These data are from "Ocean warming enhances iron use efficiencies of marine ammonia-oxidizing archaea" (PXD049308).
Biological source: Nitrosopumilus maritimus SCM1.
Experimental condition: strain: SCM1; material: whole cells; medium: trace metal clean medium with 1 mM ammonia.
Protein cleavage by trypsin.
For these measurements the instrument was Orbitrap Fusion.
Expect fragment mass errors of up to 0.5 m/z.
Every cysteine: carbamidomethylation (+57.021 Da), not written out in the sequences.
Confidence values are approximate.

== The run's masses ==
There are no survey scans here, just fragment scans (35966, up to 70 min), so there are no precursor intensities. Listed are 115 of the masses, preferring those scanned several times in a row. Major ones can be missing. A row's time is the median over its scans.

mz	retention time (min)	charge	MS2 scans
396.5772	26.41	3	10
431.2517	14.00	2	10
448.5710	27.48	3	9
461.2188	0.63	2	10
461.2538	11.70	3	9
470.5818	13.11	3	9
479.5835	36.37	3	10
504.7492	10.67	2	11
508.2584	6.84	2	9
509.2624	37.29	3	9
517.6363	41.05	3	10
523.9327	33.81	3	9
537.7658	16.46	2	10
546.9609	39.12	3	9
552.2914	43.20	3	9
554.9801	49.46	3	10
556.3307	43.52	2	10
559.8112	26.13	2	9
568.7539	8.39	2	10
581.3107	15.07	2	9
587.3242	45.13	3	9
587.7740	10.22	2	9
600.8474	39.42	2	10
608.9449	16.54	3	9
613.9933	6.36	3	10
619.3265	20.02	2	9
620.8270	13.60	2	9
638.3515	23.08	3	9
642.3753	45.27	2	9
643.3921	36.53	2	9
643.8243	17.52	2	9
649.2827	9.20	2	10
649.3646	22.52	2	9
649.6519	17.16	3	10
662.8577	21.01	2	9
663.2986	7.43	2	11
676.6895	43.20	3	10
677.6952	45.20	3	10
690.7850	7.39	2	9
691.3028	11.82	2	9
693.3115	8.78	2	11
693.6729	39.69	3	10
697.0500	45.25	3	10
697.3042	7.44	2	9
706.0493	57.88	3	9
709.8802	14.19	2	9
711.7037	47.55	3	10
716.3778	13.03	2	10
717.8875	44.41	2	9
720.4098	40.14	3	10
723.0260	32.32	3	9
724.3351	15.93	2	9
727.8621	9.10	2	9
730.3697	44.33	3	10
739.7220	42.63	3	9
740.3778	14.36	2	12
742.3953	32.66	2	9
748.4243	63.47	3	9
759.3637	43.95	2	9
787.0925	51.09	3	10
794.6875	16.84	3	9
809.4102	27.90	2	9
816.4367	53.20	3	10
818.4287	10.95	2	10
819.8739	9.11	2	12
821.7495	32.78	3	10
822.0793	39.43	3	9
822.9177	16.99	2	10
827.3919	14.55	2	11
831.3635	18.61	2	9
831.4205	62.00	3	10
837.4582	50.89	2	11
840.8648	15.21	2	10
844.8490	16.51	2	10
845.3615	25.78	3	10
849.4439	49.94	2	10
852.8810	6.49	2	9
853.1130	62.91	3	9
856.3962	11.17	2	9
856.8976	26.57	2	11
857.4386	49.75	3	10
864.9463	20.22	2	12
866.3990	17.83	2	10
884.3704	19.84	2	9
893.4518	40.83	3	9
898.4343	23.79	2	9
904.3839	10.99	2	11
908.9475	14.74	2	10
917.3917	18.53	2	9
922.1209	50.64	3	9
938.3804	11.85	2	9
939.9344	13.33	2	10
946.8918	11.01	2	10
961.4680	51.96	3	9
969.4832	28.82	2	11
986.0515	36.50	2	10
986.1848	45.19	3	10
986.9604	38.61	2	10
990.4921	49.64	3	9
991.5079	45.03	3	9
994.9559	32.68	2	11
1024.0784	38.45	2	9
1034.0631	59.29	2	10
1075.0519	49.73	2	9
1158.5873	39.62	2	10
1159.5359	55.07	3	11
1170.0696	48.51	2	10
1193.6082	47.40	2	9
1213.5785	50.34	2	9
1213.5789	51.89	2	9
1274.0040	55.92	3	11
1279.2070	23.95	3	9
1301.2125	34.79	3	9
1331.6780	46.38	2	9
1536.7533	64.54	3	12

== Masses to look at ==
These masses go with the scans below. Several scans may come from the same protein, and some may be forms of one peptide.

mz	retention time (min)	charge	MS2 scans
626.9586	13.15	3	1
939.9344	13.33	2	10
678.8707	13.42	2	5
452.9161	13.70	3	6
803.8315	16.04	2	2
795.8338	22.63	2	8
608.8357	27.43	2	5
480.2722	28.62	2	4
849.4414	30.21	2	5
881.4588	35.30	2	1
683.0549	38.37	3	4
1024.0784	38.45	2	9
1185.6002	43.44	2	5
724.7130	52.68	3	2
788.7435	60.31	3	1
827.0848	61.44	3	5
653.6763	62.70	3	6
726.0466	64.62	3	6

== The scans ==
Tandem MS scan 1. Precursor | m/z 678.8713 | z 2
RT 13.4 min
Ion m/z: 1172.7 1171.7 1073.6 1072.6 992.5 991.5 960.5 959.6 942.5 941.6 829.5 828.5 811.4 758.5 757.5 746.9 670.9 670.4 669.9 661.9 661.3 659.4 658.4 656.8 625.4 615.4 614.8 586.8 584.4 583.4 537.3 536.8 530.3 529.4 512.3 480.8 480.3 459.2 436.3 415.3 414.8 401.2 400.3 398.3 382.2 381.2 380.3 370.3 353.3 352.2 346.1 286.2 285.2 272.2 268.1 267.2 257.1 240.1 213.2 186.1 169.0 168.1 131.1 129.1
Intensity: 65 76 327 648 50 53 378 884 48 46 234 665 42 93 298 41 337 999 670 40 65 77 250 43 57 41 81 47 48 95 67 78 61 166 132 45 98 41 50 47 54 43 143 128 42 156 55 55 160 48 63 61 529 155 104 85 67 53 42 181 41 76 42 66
Peak identities:
- 272.2: y(2) +PR
- 400.3: y(3) +K
- 658.4: y(5) +EE
- 757.5: y(6) +V
- 828.5: y(7) +A
- 414.8: y(7)++
- 959.6: y(8) +M
- 480.3: y(8)++
- 1072.6: y(9) +I
- 536.8: y(9)++
- 1171.7: y(10) +V
- 614.8: y(11)++ +G
- 186.1: b(2) +QG
- 285.2: b(3) +V
- 398.3: b(4) +I
- 941.6: y(8)-H2O
- 942.5: y(8)-NH3
- 168.1: b(2)-H2O
- 267.2: b(3)-H2O
- 268.1: b(3)-NH3
- 380.3: b(4)-H2O
- 381.2: b(4)-NH3
- 512.3: b(5)-NH3
- 583.4: b(6)-NH3
- 370.3: a(4)
- 529.4: y(4) or b(5)
- 669.9: prec-H2O++
- 401.2: y(3) isotope
- 584.4: b(6)-NH3 isotope
- 659.4: y(5) isotope
- 758.5: y(6) isotope
- 829.5: y(7) isotope
- 960.5: y(8) isotope
- 1073.6: y(9) isotope
- 1172.7: y(10) isotope
Top candidate: QGVIMAVEEKPR
Probability: 99%
Protein: Proteasome endopeptidase complex (Nmar_1314, A9A2H1)

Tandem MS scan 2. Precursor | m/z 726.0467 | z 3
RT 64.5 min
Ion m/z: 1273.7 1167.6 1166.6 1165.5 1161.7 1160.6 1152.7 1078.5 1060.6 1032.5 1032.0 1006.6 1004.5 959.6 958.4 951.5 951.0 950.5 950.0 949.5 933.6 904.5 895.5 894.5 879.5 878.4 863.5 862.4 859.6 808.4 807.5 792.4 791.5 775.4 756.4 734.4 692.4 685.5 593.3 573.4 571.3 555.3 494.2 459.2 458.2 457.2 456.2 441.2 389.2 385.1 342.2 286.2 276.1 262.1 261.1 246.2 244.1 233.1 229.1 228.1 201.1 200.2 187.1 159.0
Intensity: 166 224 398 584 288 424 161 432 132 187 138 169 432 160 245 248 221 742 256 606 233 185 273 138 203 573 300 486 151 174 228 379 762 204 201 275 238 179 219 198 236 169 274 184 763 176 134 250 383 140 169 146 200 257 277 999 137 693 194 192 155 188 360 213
Peak identities:
- 246.2: y(2) +AR
- 458.2: y(4) +PD
- 571.3: y(5) +I
- 286.2: y(5)++
- 734.4: y(6) +Y
- 791.5: y(7) +G
- 862.4: y(8) +A
- 933.6: y(9) +A
- 1004.5: y(10) +A
- 1160.6: y(12) +GV
- 1273.7: y(13) +I
- 894.5: y(17)++
- 958.4: y(18)++ +Q
- 1032.5: y(19)++ +F
- 261.1: b(2) +IF
- 389.2: b(3) +Q
- 228.1: y(2)-H2O
- 229.1: y(2)-NH3
- 441.2: y(4)-NH3
- 233.1: a(2)
- 459.2: y(4) isotope
- 792.4: y(7) isotope
- 863.5: y(8) isotope
- 1161.7: y(12) isotope
Top candidate: IFQVDYHIGVAAAGYIPDAR
Probability: 99%
Protein: Proteasome endopeptidase complex (Nmar_1314, A9A2H1)

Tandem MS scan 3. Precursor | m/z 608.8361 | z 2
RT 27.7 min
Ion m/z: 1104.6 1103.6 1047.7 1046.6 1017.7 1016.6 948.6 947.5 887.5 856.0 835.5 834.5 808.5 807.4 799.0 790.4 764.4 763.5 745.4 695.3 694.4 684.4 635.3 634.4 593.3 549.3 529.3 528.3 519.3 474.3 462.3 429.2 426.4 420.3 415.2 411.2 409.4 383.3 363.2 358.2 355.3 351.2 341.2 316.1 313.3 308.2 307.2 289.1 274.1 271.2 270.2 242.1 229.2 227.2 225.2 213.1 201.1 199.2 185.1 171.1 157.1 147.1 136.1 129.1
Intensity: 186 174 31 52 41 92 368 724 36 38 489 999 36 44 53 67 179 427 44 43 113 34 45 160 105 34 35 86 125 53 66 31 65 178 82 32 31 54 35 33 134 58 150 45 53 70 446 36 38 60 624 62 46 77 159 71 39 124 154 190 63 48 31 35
Peak identities:
- 147.1: y(1) +K
- 307.2: y(2) +C
- 420.3: y(3) +I
- 519.3: y(4) +V
- 634.4: y(5) +D
- 763.5: y(6) +E
- 834.5: y(7) +A
- 947.5: y(8) +L
- 474.3: y(8)++
- 1046.6: y(9) +V
- 1103.6: y(10) +G
- 171.1: b(2) +LG
- 270.2: b(3) +V
- 383.3: b(4) +L
- 129.1: y(1)-H2O
- 289.1: y(2)-H2O
- 745.4: y(6)-H2O
- 242.1: a(3)
- 355.3: a(4)
- 426.4: a(5)
- 635.3: y(5) isotope
- 764.4: y(6) isotope
- 835.5: y(7) isotope
- 948.6: y(8) isotope
- 1047.7: y(9) isotope
Top candidate: LGVLAEDVICK
Probability: 99%
Protein: Uncharacterized protein (Nmar_1328, A9A2I5)

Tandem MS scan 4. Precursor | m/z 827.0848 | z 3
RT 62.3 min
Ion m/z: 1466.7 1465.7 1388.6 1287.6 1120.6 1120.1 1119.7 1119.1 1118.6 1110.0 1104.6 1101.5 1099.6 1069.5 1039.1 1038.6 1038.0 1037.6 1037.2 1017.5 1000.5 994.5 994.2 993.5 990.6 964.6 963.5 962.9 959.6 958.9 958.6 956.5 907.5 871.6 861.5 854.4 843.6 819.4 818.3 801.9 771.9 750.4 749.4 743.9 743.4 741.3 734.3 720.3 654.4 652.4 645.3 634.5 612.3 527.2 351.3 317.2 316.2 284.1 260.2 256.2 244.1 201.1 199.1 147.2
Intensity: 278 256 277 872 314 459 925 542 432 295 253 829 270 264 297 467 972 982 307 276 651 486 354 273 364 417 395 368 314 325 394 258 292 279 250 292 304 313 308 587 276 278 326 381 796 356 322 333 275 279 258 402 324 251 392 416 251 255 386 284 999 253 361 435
Peak identities:
- 147.2: y(1) +K
- 260.2: y(2) +L
- 317.2: y(3) +G
- 634.5: y(6) +FAV
- 749.4: y(7) +D
- 963.5: y(9) +DV
- 993.5: y(19)++
- 1037.2: y(20)++ +S
- 1118.6: y(21)++ +Y
- 244.1: b(3) +SGV
- 861.5: b(9)-NH3
Top candidate: SGVYSAVLTHGTEDVDVDFAVGLK
Probability: 90%
Protein: Uncharacterized protein (Nmar_1328, A9A2I5)

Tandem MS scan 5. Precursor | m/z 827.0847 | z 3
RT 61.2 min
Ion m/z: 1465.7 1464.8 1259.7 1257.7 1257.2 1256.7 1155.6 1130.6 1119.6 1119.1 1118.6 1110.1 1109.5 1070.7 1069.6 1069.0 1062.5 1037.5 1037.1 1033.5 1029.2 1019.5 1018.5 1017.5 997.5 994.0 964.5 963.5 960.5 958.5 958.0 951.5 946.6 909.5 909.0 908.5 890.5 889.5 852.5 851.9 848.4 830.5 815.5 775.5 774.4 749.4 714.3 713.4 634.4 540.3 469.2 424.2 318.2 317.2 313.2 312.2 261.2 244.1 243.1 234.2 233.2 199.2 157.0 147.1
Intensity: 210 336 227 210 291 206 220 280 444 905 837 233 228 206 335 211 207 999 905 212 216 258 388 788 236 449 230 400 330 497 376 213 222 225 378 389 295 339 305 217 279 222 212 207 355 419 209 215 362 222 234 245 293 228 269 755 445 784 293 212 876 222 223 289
Same precursor as scan 4. Shared peaks include that scan's b(3), y(1), y(3), y(6), y(7), y(9), y(20)++ and y(21)++.
Peak identities:
- 147.1: y(1) +K
- 317.2: y(3) +GL
- 634.4: y(6) +FAV
- 749.4: y(7) +D
- 848.4: y(8) +V
- 963.5: y(9) +D
- 1062.5: y(10) +V
- 1464.8: y(14)
- 851.9: y(16)++ +TH
- 908.5: y(17)++ +L
- 958.5: y(18)++ +V
- 994.0: y(19)++ +A
- 1037.1: y(20)++ +S
- 1118.6: y(21)++ +Y
- 244.1: b(3) +SGV
- 243.1: y(2)-NH3
- 469.2: y(5)-H2O
- 830.5: y(8)-H2O
- 946.6: y(9)-NH3
- 1109.5: y(21)-H2O++
- 964.5: y(9) isotope
- 1465.7: y(14) isotope
Top candidate: SGVYSAVLTHGTEDVDVDFAVGLK
Probability: 99%
Protein: Uncharacterized protein (Nmar_1328, A9A2I5)

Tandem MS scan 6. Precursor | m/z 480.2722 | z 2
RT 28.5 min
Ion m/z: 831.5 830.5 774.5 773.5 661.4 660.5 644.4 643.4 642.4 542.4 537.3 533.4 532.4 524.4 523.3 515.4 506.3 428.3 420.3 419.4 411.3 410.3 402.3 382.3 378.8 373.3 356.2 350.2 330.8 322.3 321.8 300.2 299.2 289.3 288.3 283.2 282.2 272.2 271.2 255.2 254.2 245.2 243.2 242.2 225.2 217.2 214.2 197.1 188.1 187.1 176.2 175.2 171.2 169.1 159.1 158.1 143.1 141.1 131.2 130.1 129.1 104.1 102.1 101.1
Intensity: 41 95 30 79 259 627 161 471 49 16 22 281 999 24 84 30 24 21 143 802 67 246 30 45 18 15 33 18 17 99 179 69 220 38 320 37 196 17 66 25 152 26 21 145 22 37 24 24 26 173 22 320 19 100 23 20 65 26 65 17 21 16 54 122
Peak identities:
- 175.2: y(1) +R
- 288.3: y(2) +I
- 419.4: y(3) +M
- 532.4: y(4) +L
- 660.5: y(5) +Q
- 773.5: y(6) +L
- 830.5: y(7) +G
- 187.1: b(2) +EG
- 300.2: b(3) +L
- 428.3: b(4) +Q
- 158.1: y(1)-NH3
- 271.2: y(2)-NH3
- 402.3: y(3)-NH3
- 515.4: y(4)-NH3
- 642.4: y(5)-H2O
- 643.4: y(5)-NH3
- 169.1: b(2)-H2O
- 282.2: b(3)-H2O
- 410.3: b(4)-H2O
- 523.3: b(5)-H2O
- 159.1: a(2)
- 104.1: M immonium
- 420.3: y(3) isotope
- 533.4: y(4) isotope
- 644.4: y(5)-NH3 isotope
- 661.4: y(5) isotope
- 774.5: y(6) isotope
- 831.5: y(7) isotope
Top candidate: EGLQLMIR
Probability: 99%
Protein: Uncharacterized protein (Nmar_1328, A9A2I5)

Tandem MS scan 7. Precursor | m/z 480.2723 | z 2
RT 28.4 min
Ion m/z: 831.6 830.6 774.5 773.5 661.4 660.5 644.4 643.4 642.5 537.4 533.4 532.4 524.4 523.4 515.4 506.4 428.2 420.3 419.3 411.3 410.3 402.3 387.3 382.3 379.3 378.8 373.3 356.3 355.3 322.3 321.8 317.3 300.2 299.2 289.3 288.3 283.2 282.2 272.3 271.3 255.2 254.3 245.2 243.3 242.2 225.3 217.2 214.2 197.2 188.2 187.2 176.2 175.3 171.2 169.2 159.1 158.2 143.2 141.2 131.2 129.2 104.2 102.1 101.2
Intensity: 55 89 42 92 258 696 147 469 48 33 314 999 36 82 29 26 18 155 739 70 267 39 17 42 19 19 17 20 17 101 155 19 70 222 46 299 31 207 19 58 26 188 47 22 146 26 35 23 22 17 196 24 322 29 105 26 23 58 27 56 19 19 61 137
The same precursor as scan 6 and at about the same time. The peaks in common include scan 6's b(3), y(1), y(2), y(3), y(4), y(5), y(6) and y(7).
Peak identities:
- 175.3: y(1) +R
- 288.3: y(2) +I
- 419.3: y(3) +M
- 532.4: y(4) +L
- 660.5: y(5) +Q
- 773.5: y(6) +L
- 830.6: y(7) +G
- 187.2: b(2) +EG
- 300.2: b(3) +L
- 158.2: y(1)-NH3
- 271.3: y(2)-NH3
- 402.3: y(3)-NH3
- 515.4: y(4)-NH3
- 642.5: y(5)-H2O
- 643.4: y(5)-NH3
- 169.2: b(2)-H2O
- 282.2: b(3)-H2O
- 410.3: b(4)-H2O
- 523.4: b(5)-H2O
- 159.1: a(2)
- 104.2: M immonium
- 420.3: y(3) isotope
- 533.4: y(4) isotope
- 644.4: y(5)-NH3 isotope
- 661.4: y(5) isotope
- 774.5: y(6) isotope
- 831.6: y(7) isotope
Top candidate: EGLQLMIR
Probability: 99%
Protein: Uncharacterized protein (Nmar_1328, A9A2I5)

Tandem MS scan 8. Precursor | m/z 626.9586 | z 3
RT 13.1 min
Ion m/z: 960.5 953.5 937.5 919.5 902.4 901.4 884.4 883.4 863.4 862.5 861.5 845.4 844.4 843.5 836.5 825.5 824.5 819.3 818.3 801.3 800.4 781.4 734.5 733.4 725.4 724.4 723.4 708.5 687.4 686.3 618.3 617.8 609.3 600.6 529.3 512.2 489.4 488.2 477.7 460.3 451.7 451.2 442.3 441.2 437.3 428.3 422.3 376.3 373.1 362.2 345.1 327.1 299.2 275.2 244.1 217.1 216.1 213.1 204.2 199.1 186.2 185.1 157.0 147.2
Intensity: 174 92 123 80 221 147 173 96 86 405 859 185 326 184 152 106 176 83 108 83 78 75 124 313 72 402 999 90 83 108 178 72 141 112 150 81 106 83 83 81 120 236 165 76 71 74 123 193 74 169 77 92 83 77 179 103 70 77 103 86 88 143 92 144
Peak identities:
- 147.2: y(1) +K
- 275.2: y(2) +Q
- 376.3: y(3) +T
- 489.4: y(4) +I
- 618.3: y(5) +E
- 733.4: y(6) +D
- 861.5: y(7) +Q
- 960.5: y(8) +V
- 488.2: b(4)
- 818.3: b(7) +SEN
- 919.5: b(8) +T
- 843.5: y(7)-H2O
- 844.4: y(7)-NH3
- 213.1: b(2)-NH3
- 686.3: b(6)-H2O
- 800.4: b(7)-H2O
- 801.3: b(7)-NH3
- 901.4: b(8)-H2O
- 451.2: b(8)-H2O++
- 460.3: b(8)++ or a(4)
- 734.5: y(6) isotope
- 845.4: y(7)-NH3 isotope
- 862.5: y(7) isotope
Top candidate: QTEESENTVQDEITQK
Probability: 99%
Protein: Uncharacterized protein (Nmar_1328, A9A2I5)

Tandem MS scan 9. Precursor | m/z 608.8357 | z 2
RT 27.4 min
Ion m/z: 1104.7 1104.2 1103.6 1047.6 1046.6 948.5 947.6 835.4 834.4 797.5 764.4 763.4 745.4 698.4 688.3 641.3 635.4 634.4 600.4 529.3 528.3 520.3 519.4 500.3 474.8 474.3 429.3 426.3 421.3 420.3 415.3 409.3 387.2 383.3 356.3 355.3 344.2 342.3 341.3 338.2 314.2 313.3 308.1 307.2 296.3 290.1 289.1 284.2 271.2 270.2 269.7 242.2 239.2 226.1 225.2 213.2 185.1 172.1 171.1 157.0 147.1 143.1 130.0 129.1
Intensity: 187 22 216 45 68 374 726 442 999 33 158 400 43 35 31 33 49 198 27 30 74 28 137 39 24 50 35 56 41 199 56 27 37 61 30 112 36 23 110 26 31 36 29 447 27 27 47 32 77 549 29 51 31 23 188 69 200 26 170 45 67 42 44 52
Same precursor as scan 3 and at about the same time. The peaks in common include scan 3's y(4), y(5), y(6), y(7), y(8), y(8)++, y(9) and y(10).
Peak identities:
- 147.1: y(1) +K
- 307.2: y(2) +C
- 420.3: y(3) +I
- 519.4: y(4) +V
- 634.4: y(5) +D
- 763.4: y(6) +E
- 834.4: y(7) +A
- 947.6: y(8) +L
- 474.3: y(8)++
- 1046.6: y(9) +V
- 1103.6: y(10) +G
- 171.1: b(2) +LG
- 270.2: b(3) +V
- 383.3: b(4) +L
- 698.4: b(7) +AED
- 797.5: b(8) +V
- 129.1: y(1)-H2O
- 289.1: y(2)-H2O
- 745.4: y(6)-H2O
- 143.1: a(2)
- 242.2: a(3)
- 355.3: a(4)
- 426.3: a(5)
- 421.3: y(3) isotope
- 520.3: y(4) isotope
- 635.4: y(5) isotope
- 764.4: y(6) isotope
- 835.4: y(7) isotope
- 948.5: y(8) isotope
- 1047.6: y(9) isotope
Top candidate: LGVLAEDVICK
Probability: 99%
Protein: Uncharacterized protein (Nmar_1328, A9A2I5)

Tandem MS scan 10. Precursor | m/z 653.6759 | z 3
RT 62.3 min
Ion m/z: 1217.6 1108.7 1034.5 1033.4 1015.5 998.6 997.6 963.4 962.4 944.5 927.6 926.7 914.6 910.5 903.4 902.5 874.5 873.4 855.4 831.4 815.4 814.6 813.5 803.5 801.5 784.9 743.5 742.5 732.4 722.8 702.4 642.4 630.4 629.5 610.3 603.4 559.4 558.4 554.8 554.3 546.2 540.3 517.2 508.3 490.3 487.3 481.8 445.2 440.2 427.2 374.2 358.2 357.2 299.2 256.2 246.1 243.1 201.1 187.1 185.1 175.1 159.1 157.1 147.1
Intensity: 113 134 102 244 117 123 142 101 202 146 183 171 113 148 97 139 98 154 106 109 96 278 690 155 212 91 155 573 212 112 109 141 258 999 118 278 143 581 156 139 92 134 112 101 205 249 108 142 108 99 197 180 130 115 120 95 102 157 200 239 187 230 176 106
Peak identities:
- 147.1: y(1) +K
- 374.2: y(3) +NL
- 487.3: y(4) +I
- 558.4: y(5) +A
- 629.5: y(6) +A
- 742.5: y(7) +I
- 813.5: y(8) +A
- 926.7: y(9) +L
- 962.4: b(9)
- 481.8: b(9)++
- 1033.4: b(10) +A
- 517.2: b(10)++
- 1217.6: b(12) +LA
- 357.2: y(3)-NH3
- 358.2: b(3)-H2O
- 445.2: b(4)-H2O
- 873.4: b(8)-H2O
- 1015.5: b(10)-H2O
- 508.3: b(10)-H2O++
- 559.4: y(5) isotope
- 630.4: y(6) isotope
- 743.5: y(7) isotope
- 814.6: y(8) isotope
- 874.5: b(8)-H2O isotope
- 963.4: b(9) isotope
- 1034.5: b(10) isotope
Top candidate: EDMSLEDAAALAIAAINLK
Probability: 99%
Protein: Proteasome endopeptidase complex (Nmar_1314, A9A2H1)

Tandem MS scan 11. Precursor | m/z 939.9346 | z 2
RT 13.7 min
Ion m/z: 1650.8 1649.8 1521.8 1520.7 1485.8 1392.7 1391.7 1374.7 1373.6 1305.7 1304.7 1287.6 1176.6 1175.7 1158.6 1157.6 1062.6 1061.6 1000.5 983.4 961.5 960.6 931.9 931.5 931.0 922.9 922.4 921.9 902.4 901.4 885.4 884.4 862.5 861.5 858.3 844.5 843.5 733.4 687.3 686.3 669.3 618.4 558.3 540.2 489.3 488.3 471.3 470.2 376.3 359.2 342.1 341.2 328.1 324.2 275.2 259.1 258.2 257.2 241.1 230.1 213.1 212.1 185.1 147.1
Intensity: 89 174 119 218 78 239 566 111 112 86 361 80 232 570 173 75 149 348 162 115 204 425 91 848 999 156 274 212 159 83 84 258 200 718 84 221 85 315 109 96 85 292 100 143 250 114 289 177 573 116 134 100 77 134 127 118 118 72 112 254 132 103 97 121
Same neutral mass as scan 8, at another charge. The peaks in common include that scan's y(1), y(2), y(3), y(4), y(5), y(6), y(7) and y(8).
Peak identities:
- 147.1: y(1) +K
- 275.2: y(2) +Q
- 376.3: y(3) +T
- 489.3: y(4) +I
- 618.4: y(5) +E
- 733.4: y(6) +D
- 861.5: y(7) +Q
- 960.6: y(8) +V
- 1061.6: y(9) +T
- 1175.7: y(10) +N
- 1304.7: y(11) +E
- 1391.7: y(12) +S
- 1520.7: y(13) +E
- 1649.8: y(14) +E
- 230.1: b(2) +QT
- 359.2: b(3) +E
- 488.3: b(4) +E
- 257.2: y(2)-H2O
- 258.2: y(2)-NH3
- 843.5: y(7)-H2O
- 844.5: y(7)-NH3
- 1157.6: y(10)-H2O
- 1158.6: y(10)-NH3
- 1287.6: y(11)-NH3
- 212.1: b(2)-H2O
- 213.1: b(2)-NH3
- 341.2: b(3)-H2O
- 342.1: b(3)-NH3
- 470.2: b(4)-H2O
- 471.3: b(4)-NH3
- 558.3: b(5)-NH3
- 686.3: b(6)-H2O
- 687.3: b(6)-NH3
- 901.4: b(8)-H2O
- 902.4: b(8)-NH3
- 1000.5: b(9)-H2O
- 1485.8: b(13)-H2O
- 1373.6: b(12)-NH3 or y(12)-H2O
- 931.0: prec-H2O++
- 862.5: y(7) isotope
- 961.5: y(8) isotope
- 1062.6: y(9) isotope
- 1176.6: y(10) isotope
- 1305.7: y(11) isotope
- 1392.7: y(12) isotope
- 1521.8: y(13) isotope
- 1650.8: y(14) isotope
Top candidate: QTEESENTVQDEITQK
Probability: 99%
Protein: Uncharacterized protein (Nmar_1328, A9A2I5)

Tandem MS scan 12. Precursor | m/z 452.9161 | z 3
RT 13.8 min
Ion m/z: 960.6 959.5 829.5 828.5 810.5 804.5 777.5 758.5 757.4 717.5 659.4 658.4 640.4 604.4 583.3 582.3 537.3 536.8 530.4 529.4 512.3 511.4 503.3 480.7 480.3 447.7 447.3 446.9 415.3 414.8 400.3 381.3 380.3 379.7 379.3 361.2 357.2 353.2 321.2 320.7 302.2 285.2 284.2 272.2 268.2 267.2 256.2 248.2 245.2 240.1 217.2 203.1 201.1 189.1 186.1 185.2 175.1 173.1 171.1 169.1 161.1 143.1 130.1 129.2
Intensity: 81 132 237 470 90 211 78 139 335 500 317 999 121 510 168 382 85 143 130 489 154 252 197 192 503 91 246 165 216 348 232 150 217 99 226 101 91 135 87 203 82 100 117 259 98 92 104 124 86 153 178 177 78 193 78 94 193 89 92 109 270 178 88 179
Same neutral mass as scan 1, in a different charge state and at about the same time. Shared peaks include that scan's y(2), y(3), y(5), y(6), y(8), y(8)++ and y(9)++.
Peak identities:
- 175.1: y(1) +R
- 272.2: y(2) +P
- 400.3: y(3) +K
- 201.1: y(3)++
- 658.4: y(5) +EE
- 757.4: y(6) +V
- 379.3: y(6)++
- 959.5: y(8) +MA
- 480.3: y(8)++
- 536.8: y(9)++ +I
- 640.4: y(5)-H2O
- 169.1: b(2)-NH3
- 267.2: b(3)-H2O
- 268.2: b(3)-NH3
- 582.3: b(6)-H2O
- 414.8: y(7)++ or b(8)++
- 511.4: b(5)-H2O or y(4)-H2O
- 529.4: y(4) or b(5)
- 810.5: b(8)-H2O or y(7)-H2O
- 828.5: y(7) or b(8)
- 447.3: prec-H2O+++
- 583.3: b(6)-H2O isotope
- 659.4: y(5) isotope
- 758.5: y(6) isotope
- 960.6: y(8) isotope
Top candidate: QGVIMAVEEKPR
Probability: 99%
Protein: Proteasome endopeptidase complex (Nmar_1314, A9A2H1)

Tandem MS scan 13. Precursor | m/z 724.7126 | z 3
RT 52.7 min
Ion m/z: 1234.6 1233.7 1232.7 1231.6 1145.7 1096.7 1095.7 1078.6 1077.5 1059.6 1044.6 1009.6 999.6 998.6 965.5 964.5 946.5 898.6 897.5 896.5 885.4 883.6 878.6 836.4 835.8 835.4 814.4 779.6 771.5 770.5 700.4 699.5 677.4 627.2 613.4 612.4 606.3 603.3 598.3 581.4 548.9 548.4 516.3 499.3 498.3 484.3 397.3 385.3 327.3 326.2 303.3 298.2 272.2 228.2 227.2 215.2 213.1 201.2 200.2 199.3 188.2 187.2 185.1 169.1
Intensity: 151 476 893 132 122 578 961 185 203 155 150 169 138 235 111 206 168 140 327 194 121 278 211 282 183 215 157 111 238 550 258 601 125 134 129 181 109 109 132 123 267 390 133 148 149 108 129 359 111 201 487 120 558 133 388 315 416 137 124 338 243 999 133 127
Peak identities:
- 272.2: y(2) +PR
- 385.3: y(3) +I
- 498.3: y(4) +I
- 612.4: y(5) +N
- 699.5: y(6) +S
- 770.5: y(7) +A
- 883.6: y(8) +I
- 998.6: y(9) +D
- 1095.7: y(10) +P
- 548.4: y(10)++
- 201.2: b(2) +VT
- 835.4: b(8)
- 964.5: b(9) +E
- 1077.5: b(10) +I
- 516.3: b(5)-H2O
- 603.3: b(6)-H2O
- 946.5: b(9)-H2O
- 1059.6: b(10)-H2O
- 700.4: y(6) isotope
- 771.5: y(7) isotope
- 965.5: b(9) isotope
- 1096.7: y(10) isotope
Top candidate: VTEGFSVDEIPDIASNIIPR
Probability: 99%
Protein: Sodium:dicarboxylate symporter (Nmar_1093, A9A4L1)

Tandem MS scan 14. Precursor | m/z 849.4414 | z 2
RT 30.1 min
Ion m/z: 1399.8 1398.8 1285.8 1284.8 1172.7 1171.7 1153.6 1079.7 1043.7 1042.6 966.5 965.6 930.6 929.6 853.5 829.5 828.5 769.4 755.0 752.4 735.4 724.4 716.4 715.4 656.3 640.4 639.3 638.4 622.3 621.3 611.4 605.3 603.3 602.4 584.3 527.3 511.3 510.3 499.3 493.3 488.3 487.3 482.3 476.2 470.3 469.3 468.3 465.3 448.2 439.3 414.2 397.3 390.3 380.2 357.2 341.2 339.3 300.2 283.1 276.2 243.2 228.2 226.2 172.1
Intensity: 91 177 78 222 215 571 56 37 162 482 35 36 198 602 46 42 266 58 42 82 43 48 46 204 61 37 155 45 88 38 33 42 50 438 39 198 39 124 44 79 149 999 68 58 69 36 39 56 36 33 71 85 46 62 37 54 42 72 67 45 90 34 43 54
Peak identities:
- 276.2: y(2) +EK
- 390.3: y(3) +N
- 487.3: y(4) +P
- 602.4: y(5) +D
- 715.4: y(6) +I
- 828.5: y(7) +L
- 929.6: y(8) +T
- 465.3: y(8)++
- 1042.6: y(9) +I
- 1171.7: y(10) +E
- 1284.8: y(11) +L
- 1398.8: y(12) +N
- 172.1: b(2) +GN
- 300.2: b(3) +Q
- 414.2: b(4) +N
- 527.3: b(5) +L
- 656.3: b(6) +E
- 769.4: b(7) +I
- 470.3: y(4)-NH3
- 584.3: y(5)-H2O
- 1153.6: y(10)-H2O
- 283.1: b(3)-NH3
- 397.3: b(4)-NH3
- 510.3: b(5)-NH3
- 638.4: b(6)-H2O
- 639.3: b(6)-NH3
- 752.4: b(7)-NH3
- 853.5: b(8)-NH3
- 965.6: b(9)-H2O
- 1079.7: b(10)-NH3
- 499.3: a(5)
- 488.3: y(4) isotope
- 511.3: b(5)-NH3 isotope
- 603.3: y(5) isotope
- 640.4: b(6)-NH3 isotope
- 716.4: y(6) isotope
- 829.5: y(7) isotope
- 930.6: y(8) isotope
- 1043.7: y(9) isotope
- 1172.7: y(10) isotope
- 1285.8: y(11) isotope
- 1399.8: y(12) isotope
Top candidate: GNQNLEITLIDPNEK
Probability: 99%
Protein: Uncharacterized protein (Nmar_1328, A9A2I5)

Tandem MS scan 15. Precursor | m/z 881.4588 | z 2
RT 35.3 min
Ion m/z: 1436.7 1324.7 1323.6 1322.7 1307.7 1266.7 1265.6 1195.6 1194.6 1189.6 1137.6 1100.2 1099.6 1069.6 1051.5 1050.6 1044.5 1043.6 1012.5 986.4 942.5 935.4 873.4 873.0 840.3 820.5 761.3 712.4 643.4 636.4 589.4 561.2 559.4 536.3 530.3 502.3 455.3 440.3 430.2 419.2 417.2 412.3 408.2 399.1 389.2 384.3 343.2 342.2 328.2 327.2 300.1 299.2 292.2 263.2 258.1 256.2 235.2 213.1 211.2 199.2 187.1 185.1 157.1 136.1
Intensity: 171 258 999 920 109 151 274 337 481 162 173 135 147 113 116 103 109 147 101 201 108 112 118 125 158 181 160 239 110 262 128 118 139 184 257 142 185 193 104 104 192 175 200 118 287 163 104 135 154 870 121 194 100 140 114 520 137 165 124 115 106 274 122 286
Peak identities:
- 389.2: y(3) +LEK
- 536.3: y(4) +F
- 820.5: y(7) +VNA
- 935.4: y(8) +D
- 1050.6: y(9) +D
- 1137.6: y(10) +S
- 1194.6: y(11) +G
- 1265.6: y(12) +A
- 1322.7: y(13) +G
- 256.2: b(3) +AAI
- 327.2: b(4) +A
- 440.3: b(5) +I
- 712.4: b(9)
- 942.5: b(11) +DD
- 589.4: y(5)-H2O
- 299.2: a(4)
- 412.3: a(5)
- 1195.6: y(11) isotope
- 1266.7: y(12) isotope
Top candidate: AAIAIGAGSDDVNAFLEK
Probability: 99%
Protein: Proteasome endopeptidase complex (Nmar_1314, A9A2H1)

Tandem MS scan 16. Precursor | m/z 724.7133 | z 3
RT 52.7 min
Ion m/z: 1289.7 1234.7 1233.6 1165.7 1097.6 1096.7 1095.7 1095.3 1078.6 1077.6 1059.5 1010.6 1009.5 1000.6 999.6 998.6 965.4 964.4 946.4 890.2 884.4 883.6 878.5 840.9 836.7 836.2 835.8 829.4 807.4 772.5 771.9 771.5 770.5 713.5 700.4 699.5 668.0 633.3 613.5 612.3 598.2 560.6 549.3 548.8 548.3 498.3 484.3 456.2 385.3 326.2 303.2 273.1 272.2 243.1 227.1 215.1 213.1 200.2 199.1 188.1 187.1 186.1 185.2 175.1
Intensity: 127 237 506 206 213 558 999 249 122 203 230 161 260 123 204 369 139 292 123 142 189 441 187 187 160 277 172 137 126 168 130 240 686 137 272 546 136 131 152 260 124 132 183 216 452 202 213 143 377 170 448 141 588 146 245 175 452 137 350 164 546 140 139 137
The same precursor as scan 13 and at about the same time. Recurring here: scan 13's y(4), y(5), y(6), y(7), y(8), y(9), y(10) and y(10)++.
Peak identities:
- 175.1: y(1) +R
- 272.2: y(2) +P
- 385.3: y(3) +I
- 498.3: y(4) +I
- 612.3: y(5) +N
- 699.5: y(6) +S
- 770.5: y(7) +A
- 883.6: y(8) +I
- 998.6: y(9) +D
- 1095.7: y(10) +P
- 548.3: y(10)++
- 964.4: b(9)
- 1077.6: b(10) +I
- 1289.7: b(12) +PD
- 946.4: b(9)-H2O
- 1059.5: b(10)-H2O
- 771.9: b(15)-H2O++
- 807.4: a(8)
- 700.4: y(6) isotope
- 771.5: y(7) isotope
- 884.4: y(8) isotope
- 965.4: b(9) isotope
- 1078.6: b(10) isotope
- 1096.7: y(10) isotope
Top candidate: VTEGFSVDEIPDIASNIIPR
Probability: 99%
Protein: Sodium:dicarboxylate symporter (Nmar_1093, A9A4L1)

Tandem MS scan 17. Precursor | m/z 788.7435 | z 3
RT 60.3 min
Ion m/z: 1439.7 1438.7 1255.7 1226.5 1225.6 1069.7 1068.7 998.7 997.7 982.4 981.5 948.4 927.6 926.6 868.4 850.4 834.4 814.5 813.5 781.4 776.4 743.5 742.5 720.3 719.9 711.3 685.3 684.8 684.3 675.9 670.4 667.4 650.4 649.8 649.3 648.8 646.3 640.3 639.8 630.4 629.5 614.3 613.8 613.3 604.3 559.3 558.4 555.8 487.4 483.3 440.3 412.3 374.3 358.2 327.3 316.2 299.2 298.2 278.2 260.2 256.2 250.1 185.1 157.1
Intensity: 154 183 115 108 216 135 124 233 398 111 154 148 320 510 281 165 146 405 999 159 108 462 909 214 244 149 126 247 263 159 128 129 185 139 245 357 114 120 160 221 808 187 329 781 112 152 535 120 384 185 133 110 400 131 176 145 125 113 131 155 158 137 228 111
Compared with scan 10, the neutral mass is about 405.20 Da heavier. Shared peaks include scan 10's y(3), y(4), y(5), y(6), y(7), y(8) and y(9). Shifted by that mass, divided by the ion's charge: that scan's b(9)++ to 684.3 (b(12)++ here), b(10) to 1438.7 (b(13) here), b(10)++ to 719.9 (b(13)++ here).
Peak identities:
- 260.2: y(2) +LK
- 374.3: y(3) +N
- 487.4: y(4) +I
- 558.4: y(5) +A
- 629.5: y(6) +A
- 742.5: y(7) +I
- 813.5: y(8) +A
- 926.6: y(9) +L
- 997.7: y(10) +A
- 1068.7: y(11) +A
- 278.2: b(2) +NY
- 781.4: b(6)
- 868.4: b(7) +S
- 981.5: b(8) +L
- 555.8: b(9)++ +E
- 1225.6: b(10) +D
- 613.3: b(10)++
- 648.8: b(11)++ +A
- 684.3: b(12)++ +A
- 1438.7: b(13) +A
- 719.9: b(13)++
- 776.4: b(14)++ +L
- 850.4: b(7)-H2O
- 639.8: b(11)-H2O++
- 250.1: a(2)
- 559.3: y(5) isotope
- 630.4: y(6) isotope
- 743.5: y(7) isotope
- 814.5: y(8) isotope
- 927.6: y(9) isotope
- 982.4: b(8) isotope
- 998.7: y(10) isotope
- 1226.5: b(10) isotope
- 1439.7: b(13) isotope
Top candidate: NYKEDMSLEDAAALAIAAINLK
Probability: 99%
Protein: Proteasome endopeptidase complex (Nmar_1314, A9A2H1)

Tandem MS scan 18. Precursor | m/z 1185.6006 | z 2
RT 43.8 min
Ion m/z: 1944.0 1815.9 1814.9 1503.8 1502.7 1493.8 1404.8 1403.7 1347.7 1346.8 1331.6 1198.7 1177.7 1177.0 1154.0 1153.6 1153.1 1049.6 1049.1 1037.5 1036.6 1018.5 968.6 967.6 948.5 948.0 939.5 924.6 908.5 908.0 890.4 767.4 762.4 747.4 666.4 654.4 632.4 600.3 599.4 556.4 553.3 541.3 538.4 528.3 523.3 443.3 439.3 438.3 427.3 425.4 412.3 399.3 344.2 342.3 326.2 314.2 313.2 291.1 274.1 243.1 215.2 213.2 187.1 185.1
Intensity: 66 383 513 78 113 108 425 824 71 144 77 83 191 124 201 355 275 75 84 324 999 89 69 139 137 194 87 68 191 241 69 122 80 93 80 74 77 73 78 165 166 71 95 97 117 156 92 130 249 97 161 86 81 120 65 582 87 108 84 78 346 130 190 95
Peak identities:
- 291.1: y(3) +SGK
- 438.3: y(4) +F
- 553.3: y(5) +D
- 666.4: y(6) +I
- 767.4: y(7) +T
- 939.5: y(9) +GD
- 1036.6: y(10) +P
- 1346.8: y(12) +YF
- 1403.7: y(13) +G
- 1502.7: y(14) +V
- 1814.9: y(17) +PTN
- 908.0: y(17)++
- 1944.0: y(18) +E
- 215.2: b(2) +TI
- 314.2: b(3) +V
- 427.3: b(4) +I
- 556.4: b(5) +E
- 967.6: b(9)
- 1018.5: y(10)-H2O
- 538.4: b(5)-H2O
- 399.3: a(4)
- 528.3: a(5)
- 187.1: a(2) or y(2)-NH3
- 968.6: b(9) isotope
- 1037.5: y(10) isotope
- 1347.7: y(12) isotope
- 1404.8: y(13) isotope
- 1503.8: y(14) isotope
- 1815.9: y(17) isotope
Top candidate: TIVIEPTNVGYFPGDTIDFSGK
Probability: 99%
Protein: Uncharacterized protein (Nmar_1328, A9A2I5)

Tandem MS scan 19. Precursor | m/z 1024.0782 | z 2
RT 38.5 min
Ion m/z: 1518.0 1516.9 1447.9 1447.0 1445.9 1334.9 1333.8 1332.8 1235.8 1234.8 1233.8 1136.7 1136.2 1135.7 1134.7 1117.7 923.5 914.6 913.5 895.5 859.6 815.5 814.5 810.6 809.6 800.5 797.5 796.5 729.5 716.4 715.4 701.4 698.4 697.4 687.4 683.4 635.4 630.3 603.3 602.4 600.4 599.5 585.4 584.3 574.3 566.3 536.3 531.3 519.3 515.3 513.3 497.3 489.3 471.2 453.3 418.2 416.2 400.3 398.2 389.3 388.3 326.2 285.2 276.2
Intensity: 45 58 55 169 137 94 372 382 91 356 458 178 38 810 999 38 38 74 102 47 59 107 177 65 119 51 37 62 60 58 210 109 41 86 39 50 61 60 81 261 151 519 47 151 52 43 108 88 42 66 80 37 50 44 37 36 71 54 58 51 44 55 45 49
Peak identities:
- 276.2: y(2) +EK
- 389.3: y(3) +I
- 599.5: y(5) +PL
- 809.6: y(7) +PI
- 923.5: y(8) +N
- 1134.7: y(10) +PN
- 1233.8: y(11) +V
- 1332.8: y(12) +V
- 1445.9: y(13) +I
- 1516.9: y(14) +A
- 531.3: b(6)
- 602.4: b(7) +A
- 715.4: b(8) +I
- 814.5: b(9) +V
- 913.5: b(10) +V
- 1117.7: y(10)-NH3
- 513.3: b(6)-H2O
- 584.3: b(7)-H2O
- 697.4: b(8)-H2O
- 796.5: b(9)-H2O
- 895.5: b(10)-H2O
- 416.2: a(5)
- 574.3: a(7)
- 687.4: a(8)
- 585.4: b(7)-H2O isotope
- 600.4: y(5) isotope
- 603.3: b(7) isotope
- 716.4: b(8) isotope
- 797.5: b(9)-H2O isotope
- 810.6: y(7) isotope
- 815.5: b(9) isotope
- 914.6: b(10) isotope
- 1135.7: y(10) isotope
- 1234.8: y(11) isotope
- 1333.8: y(12) isotope
- 1518.0: y(14) isotope
Top candidate: LADSGSAIVVPNNPIPLIEK
Probability: 99%
Protein: Uncharacterized protein (Nmar_1328, A9A2I5)

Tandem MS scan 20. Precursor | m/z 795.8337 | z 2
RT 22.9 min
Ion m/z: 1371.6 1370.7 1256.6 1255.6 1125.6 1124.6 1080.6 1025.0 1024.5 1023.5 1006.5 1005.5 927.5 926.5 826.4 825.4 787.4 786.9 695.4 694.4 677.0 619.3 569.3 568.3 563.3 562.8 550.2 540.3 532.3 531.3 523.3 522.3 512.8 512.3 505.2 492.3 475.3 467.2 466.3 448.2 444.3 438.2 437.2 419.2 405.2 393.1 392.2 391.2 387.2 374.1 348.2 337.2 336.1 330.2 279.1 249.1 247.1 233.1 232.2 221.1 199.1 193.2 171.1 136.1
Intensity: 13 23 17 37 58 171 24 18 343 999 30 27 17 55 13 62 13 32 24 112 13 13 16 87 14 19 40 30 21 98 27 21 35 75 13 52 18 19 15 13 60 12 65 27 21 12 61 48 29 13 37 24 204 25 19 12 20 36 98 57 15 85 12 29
Peak identities:
- 232.2: y(2) +GR
- 444.3: y(4) +PD
- 531.3: y(5) +S
- 694.4: y(6) +Y
- 825.4: y(7) +M
- 926.5: y(8) +T
- 1023.5: y(9) +P
- 512.3: y(9)++
- 1124.6: y(10) +T
- 1255.6: y(11) +M
- 1370.7: y(12) +D
- 221.1: b(2) +GY
- 336.1: b(3) +D
- 467.2: b(4) +M
- 568.3: b(5) +T
- 330.2: y(3)-NH3
- 1005.5: y(9)-H2O
- 1006.5: y(9)-NH3
- 550.2: b(5)-H2O
- 193.2: a(2)
- 540.3: a(5)
- 786.9: prec-H2O++
- 136.1: Y immonium
- 532.3: y(5) isotope
- 569.3: b(5) isotope
- 695.4: y(6) isotope
- 826.4: y(7) isotope
- 927.5: y(8) isotope
- 1024.5: y(9) isotope
- 1125.6: y(10) isotope
- 1256.6: y(11) isotope
- 1371.6: y(12) isotope
Top candidate: GYDMTPTMYSPDGR
Probability: 99%
Protein: Proteasome endopeptidase complex (Nmar_1314, A9A2H1)

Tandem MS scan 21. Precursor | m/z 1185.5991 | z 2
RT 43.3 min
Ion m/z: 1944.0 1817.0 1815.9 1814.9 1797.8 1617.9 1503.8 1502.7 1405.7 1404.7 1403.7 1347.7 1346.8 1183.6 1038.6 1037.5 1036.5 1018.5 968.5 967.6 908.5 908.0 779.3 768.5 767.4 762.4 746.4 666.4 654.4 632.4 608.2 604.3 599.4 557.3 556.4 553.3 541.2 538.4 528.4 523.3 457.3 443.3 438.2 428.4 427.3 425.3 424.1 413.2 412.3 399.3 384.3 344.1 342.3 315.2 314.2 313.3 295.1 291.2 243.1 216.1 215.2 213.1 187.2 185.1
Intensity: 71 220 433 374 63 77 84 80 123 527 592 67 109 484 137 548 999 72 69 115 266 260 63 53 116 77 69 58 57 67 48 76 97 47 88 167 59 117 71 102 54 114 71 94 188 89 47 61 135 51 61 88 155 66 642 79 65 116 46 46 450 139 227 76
Same precursor as scan 18 and at about the same time. Shared peaks include scan 18's y(7), y(10), y(12), y(13), y(14), y(17), y(17)++ and y(18).
Peak identities:
- 291.2: y(3) +SGK
- 438.2: y(4) +F
- 553.3: y(5) +D
- 666.4: y(6) +I
- 767.4: y(7) +T
- 1036.5: y(10) +PGD
- 1183.6: y(11) +F
- 1346.8: y(12) +Y
- 1403.7: y(13) +G
- 1502.7: y(14) +V
- 1814.9: y(17) +PTN
- 908.0: y(17)++
- 1944.0: y(18) +E
- 215.2: b(2) +TI
- 314.2: b(3) +V
- 427.3: b(4) +I
- 556.4: b(5) +E
- 967.6: b(9)
- 1018.5: y(10)-H2O
- 1797.8: y(17)-NH3
- 538.4: b(5)-H2O
- 399.3: a(4)
- 528.4: a(5)
- 187.2: a(2) or y(2)-NH3
- 768.5: y(7) isotope
- 968.5: b(9) isotope
- 1037.5: y(10) isotope
- 1347.7: y(12) isotope
- 1404.7: y(13) isotope
- 1503.8: y(14) isotope
- 1815.9: y(17) isotope
Top candidate: TIVIEPTNVGYFPGDTIDFSGK
Probability: 99%
Protein: Uncharacterized protein (Nmar_1328, A9A2I5)

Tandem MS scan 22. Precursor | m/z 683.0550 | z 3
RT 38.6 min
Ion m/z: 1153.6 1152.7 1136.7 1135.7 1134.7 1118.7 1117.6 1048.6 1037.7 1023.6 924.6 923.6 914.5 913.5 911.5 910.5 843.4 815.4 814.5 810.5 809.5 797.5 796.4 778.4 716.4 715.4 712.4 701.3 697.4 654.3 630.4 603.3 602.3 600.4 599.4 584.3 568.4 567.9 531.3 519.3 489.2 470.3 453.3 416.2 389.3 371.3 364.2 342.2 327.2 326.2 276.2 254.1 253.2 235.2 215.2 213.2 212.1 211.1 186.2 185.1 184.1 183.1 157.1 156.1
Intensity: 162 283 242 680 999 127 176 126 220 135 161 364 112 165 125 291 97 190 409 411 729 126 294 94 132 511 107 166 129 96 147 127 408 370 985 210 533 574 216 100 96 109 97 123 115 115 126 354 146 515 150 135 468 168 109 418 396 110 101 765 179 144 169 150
Same neutral mass as scan 19, in a different charge state and at about the same time. The peaks in common include scan 19's b(9), b(10), y(2), y(3), y(5), y(7), y(8) and y(10).
Peak identities:
- 276.2: y(2) +EK
- 389.3: y(3) +I
- 599.4: y(5) +PL
- 712.4: y(6) +I
- 809.5: y(7) +P
- 923.6: y(8) +N
- 1037.7: y(9) +N
- 519.3: y(9)++
- 1134.7: y(10) +P
- 567.9: y(10)++
- 185.1: b(2) +LA
- 531.3: b(6)
- 602.3: b(7) +A
- 715.4: b(8) +I
- 814.5: b(9) +V
- 913.5: b(10) +V
- 371.3: y(3)-H2O
- 1117.6: y(10)-NH3
- 584.3: b(7)-H2O
- 697.4: b(8)-H2O
- 796.4: b(9)-H2O
- 157.1: a(2)
- 600.4: y(5) isotope
- 603.3: b(7) isotope
- 716.4: b(8) isotope
- 797.5: b(9)-H2O isotope
- 810.5: y(7) isotope
- 815.4: b(9) isotope
- 914.5: b(10) isotope
- 924.6: y(8) isotope
- 1118.7: y(10)-NH3 isotope
- 1135.7: y(10) isotope
Top candidate: LADSGSAIVVPNNPIPLIEK
Probability: 99%
Protein: Uncharacterized protein (Nmar_1328, A9A2I5)

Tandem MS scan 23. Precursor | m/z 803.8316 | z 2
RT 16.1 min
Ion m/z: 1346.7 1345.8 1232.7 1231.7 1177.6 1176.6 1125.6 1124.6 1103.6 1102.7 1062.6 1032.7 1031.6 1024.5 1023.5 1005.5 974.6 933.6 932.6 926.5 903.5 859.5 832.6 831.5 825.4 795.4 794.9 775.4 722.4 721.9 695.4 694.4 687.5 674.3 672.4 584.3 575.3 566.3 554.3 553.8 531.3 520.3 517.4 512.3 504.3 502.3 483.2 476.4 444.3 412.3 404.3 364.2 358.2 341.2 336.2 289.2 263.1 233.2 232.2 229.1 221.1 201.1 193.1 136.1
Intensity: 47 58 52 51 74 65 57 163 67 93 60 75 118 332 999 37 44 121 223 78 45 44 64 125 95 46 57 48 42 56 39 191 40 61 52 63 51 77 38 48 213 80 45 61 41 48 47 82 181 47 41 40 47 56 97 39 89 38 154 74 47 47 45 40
Against scan 20, this peptide measures about 16.00 Da heavier. The peaks in common include that scan's y(4), y(5), y(6), y(7), y(8), y(9), y(9)++ and y(10). Moved by the same mass: scan 20's b(4) to 483.2, b(5) to 584.3.
Peak identities:
- 232.2: y(2) +GR
- 444.3: y(4) +PD
- 531.3: y(5) +S
- 694.4: y(6) +Y
- 825.4: y(7) +M
- 926.5: y(8) +T
- 1023.5: y(9) +P
- 512.3: y(9)++
- 1124.6: y(10) +T
- 775.4: y(13)++ +YDM(+15.99)
- 221.1: b(2) +GY
- 336.2: b(3) +D
- 483.2: b(4) +M(+15.99)
- 584.3: b(5) +T
- 1005.5: y(9)-H2O
- 566.3: b(5)-H2O
- 193.1: a(2)
- 794.9: prec-H2O++
- 136.1: Y immonium
- 695.4: y(6) isotope
- 1024.5: y(9) isotope
- 1125.6: y(10) isotope
Top candidate: GYDM(+15.99)TPTMYSPDGR
Probability: 99%
Protein: Proteasome endopeptidase complex (Nmar_1314, A9A2H1)

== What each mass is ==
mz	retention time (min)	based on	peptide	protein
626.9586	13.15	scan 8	QTEESENTVQDEITQK	Uncharacterized protein (A9A2I5)
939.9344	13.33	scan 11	QTEESENTVQDEITQK	Uncharacterized protein (A9A2I5)
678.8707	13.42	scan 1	QGVIMAVEEKPR	Proteasome endopeptidase complex (A9A2H1)
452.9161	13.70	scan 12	QGVIMAVEEKPR	Proteasome endopeptidase complex (A9A2H1)
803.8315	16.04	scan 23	GYDM(+15.99)TPTMYSPDGR	Proteasome endopeptidase complex (A9A2H1)
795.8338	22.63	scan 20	GYDMTPTMYSPDGR	Proteasome endopeptidase complex (A9A2H1)
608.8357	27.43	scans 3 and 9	LGVLAEDVICK	Uncharacterized protein (A9A2I5)
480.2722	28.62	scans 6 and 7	EGLQLMIR	Uncharacterized protein (A9A2I5)
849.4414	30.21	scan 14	GNQNLEITLIDPNEK	Uncharacterized protein (A9A2I5)
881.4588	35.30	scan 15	AAIAIGAGSDDVNAFLEK	Proteasome endopeptidase complex (A9A2H1)
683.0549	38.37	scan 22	LADSGSAIVVPNNPIPLIEK	Uncharacterized protein (A9A2I5)
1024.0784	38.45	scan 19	LADSGSAIVVPNNPIPLIEK	Uncharacterized protein (A9A2I5)
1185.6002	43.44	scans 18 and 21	TIVIEPTNVGYFPGDTIDFSGK	Uncharacterized protein (A9A2I5)
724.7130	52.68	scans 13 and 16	VTEGFSVDEIPDIASNIIPR	Sodium:dicarboxylate symporter (A9A4L1)
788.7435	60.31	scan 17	NYKEDMSLEDAAALAIAAINLK	Proteasome endopeptidase complex (A9A2H1)
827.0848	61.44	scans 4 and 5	SGVYSAVLTHGTEDVDVDFAVGLK	Uncharacterized protein (A9A2I5)
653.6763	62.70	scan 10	EDMSLEDAAALAIAAINLK	Proteasome endopeptidase complex (A9A2H1)
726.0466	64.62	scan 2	IFQVDYHIGVAAAGYIPDAR	Proteasome endopeptidase complex (A9A2H1)

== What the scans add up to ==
- Scans 1, 2, 10, 12, 15, 17, 20 and 23: 6 peptides of Proteasome endopeptidase complex (Nmar_1314, A9A2H1). These scans cover residues 6-19, 43-54, 65-84 and 159-198 of its 240 residues.
- Scans 3, 4, 5, 6, 7, 8, 9, 11, 14, 18, 19, 21 and 22: 7 peptides of Uncharacterized protein (Nmar_1328, A9A2I5). These scans cover residues 40-58, 74-109, 113-134, 137-151 and 268-291 of its 486 residues.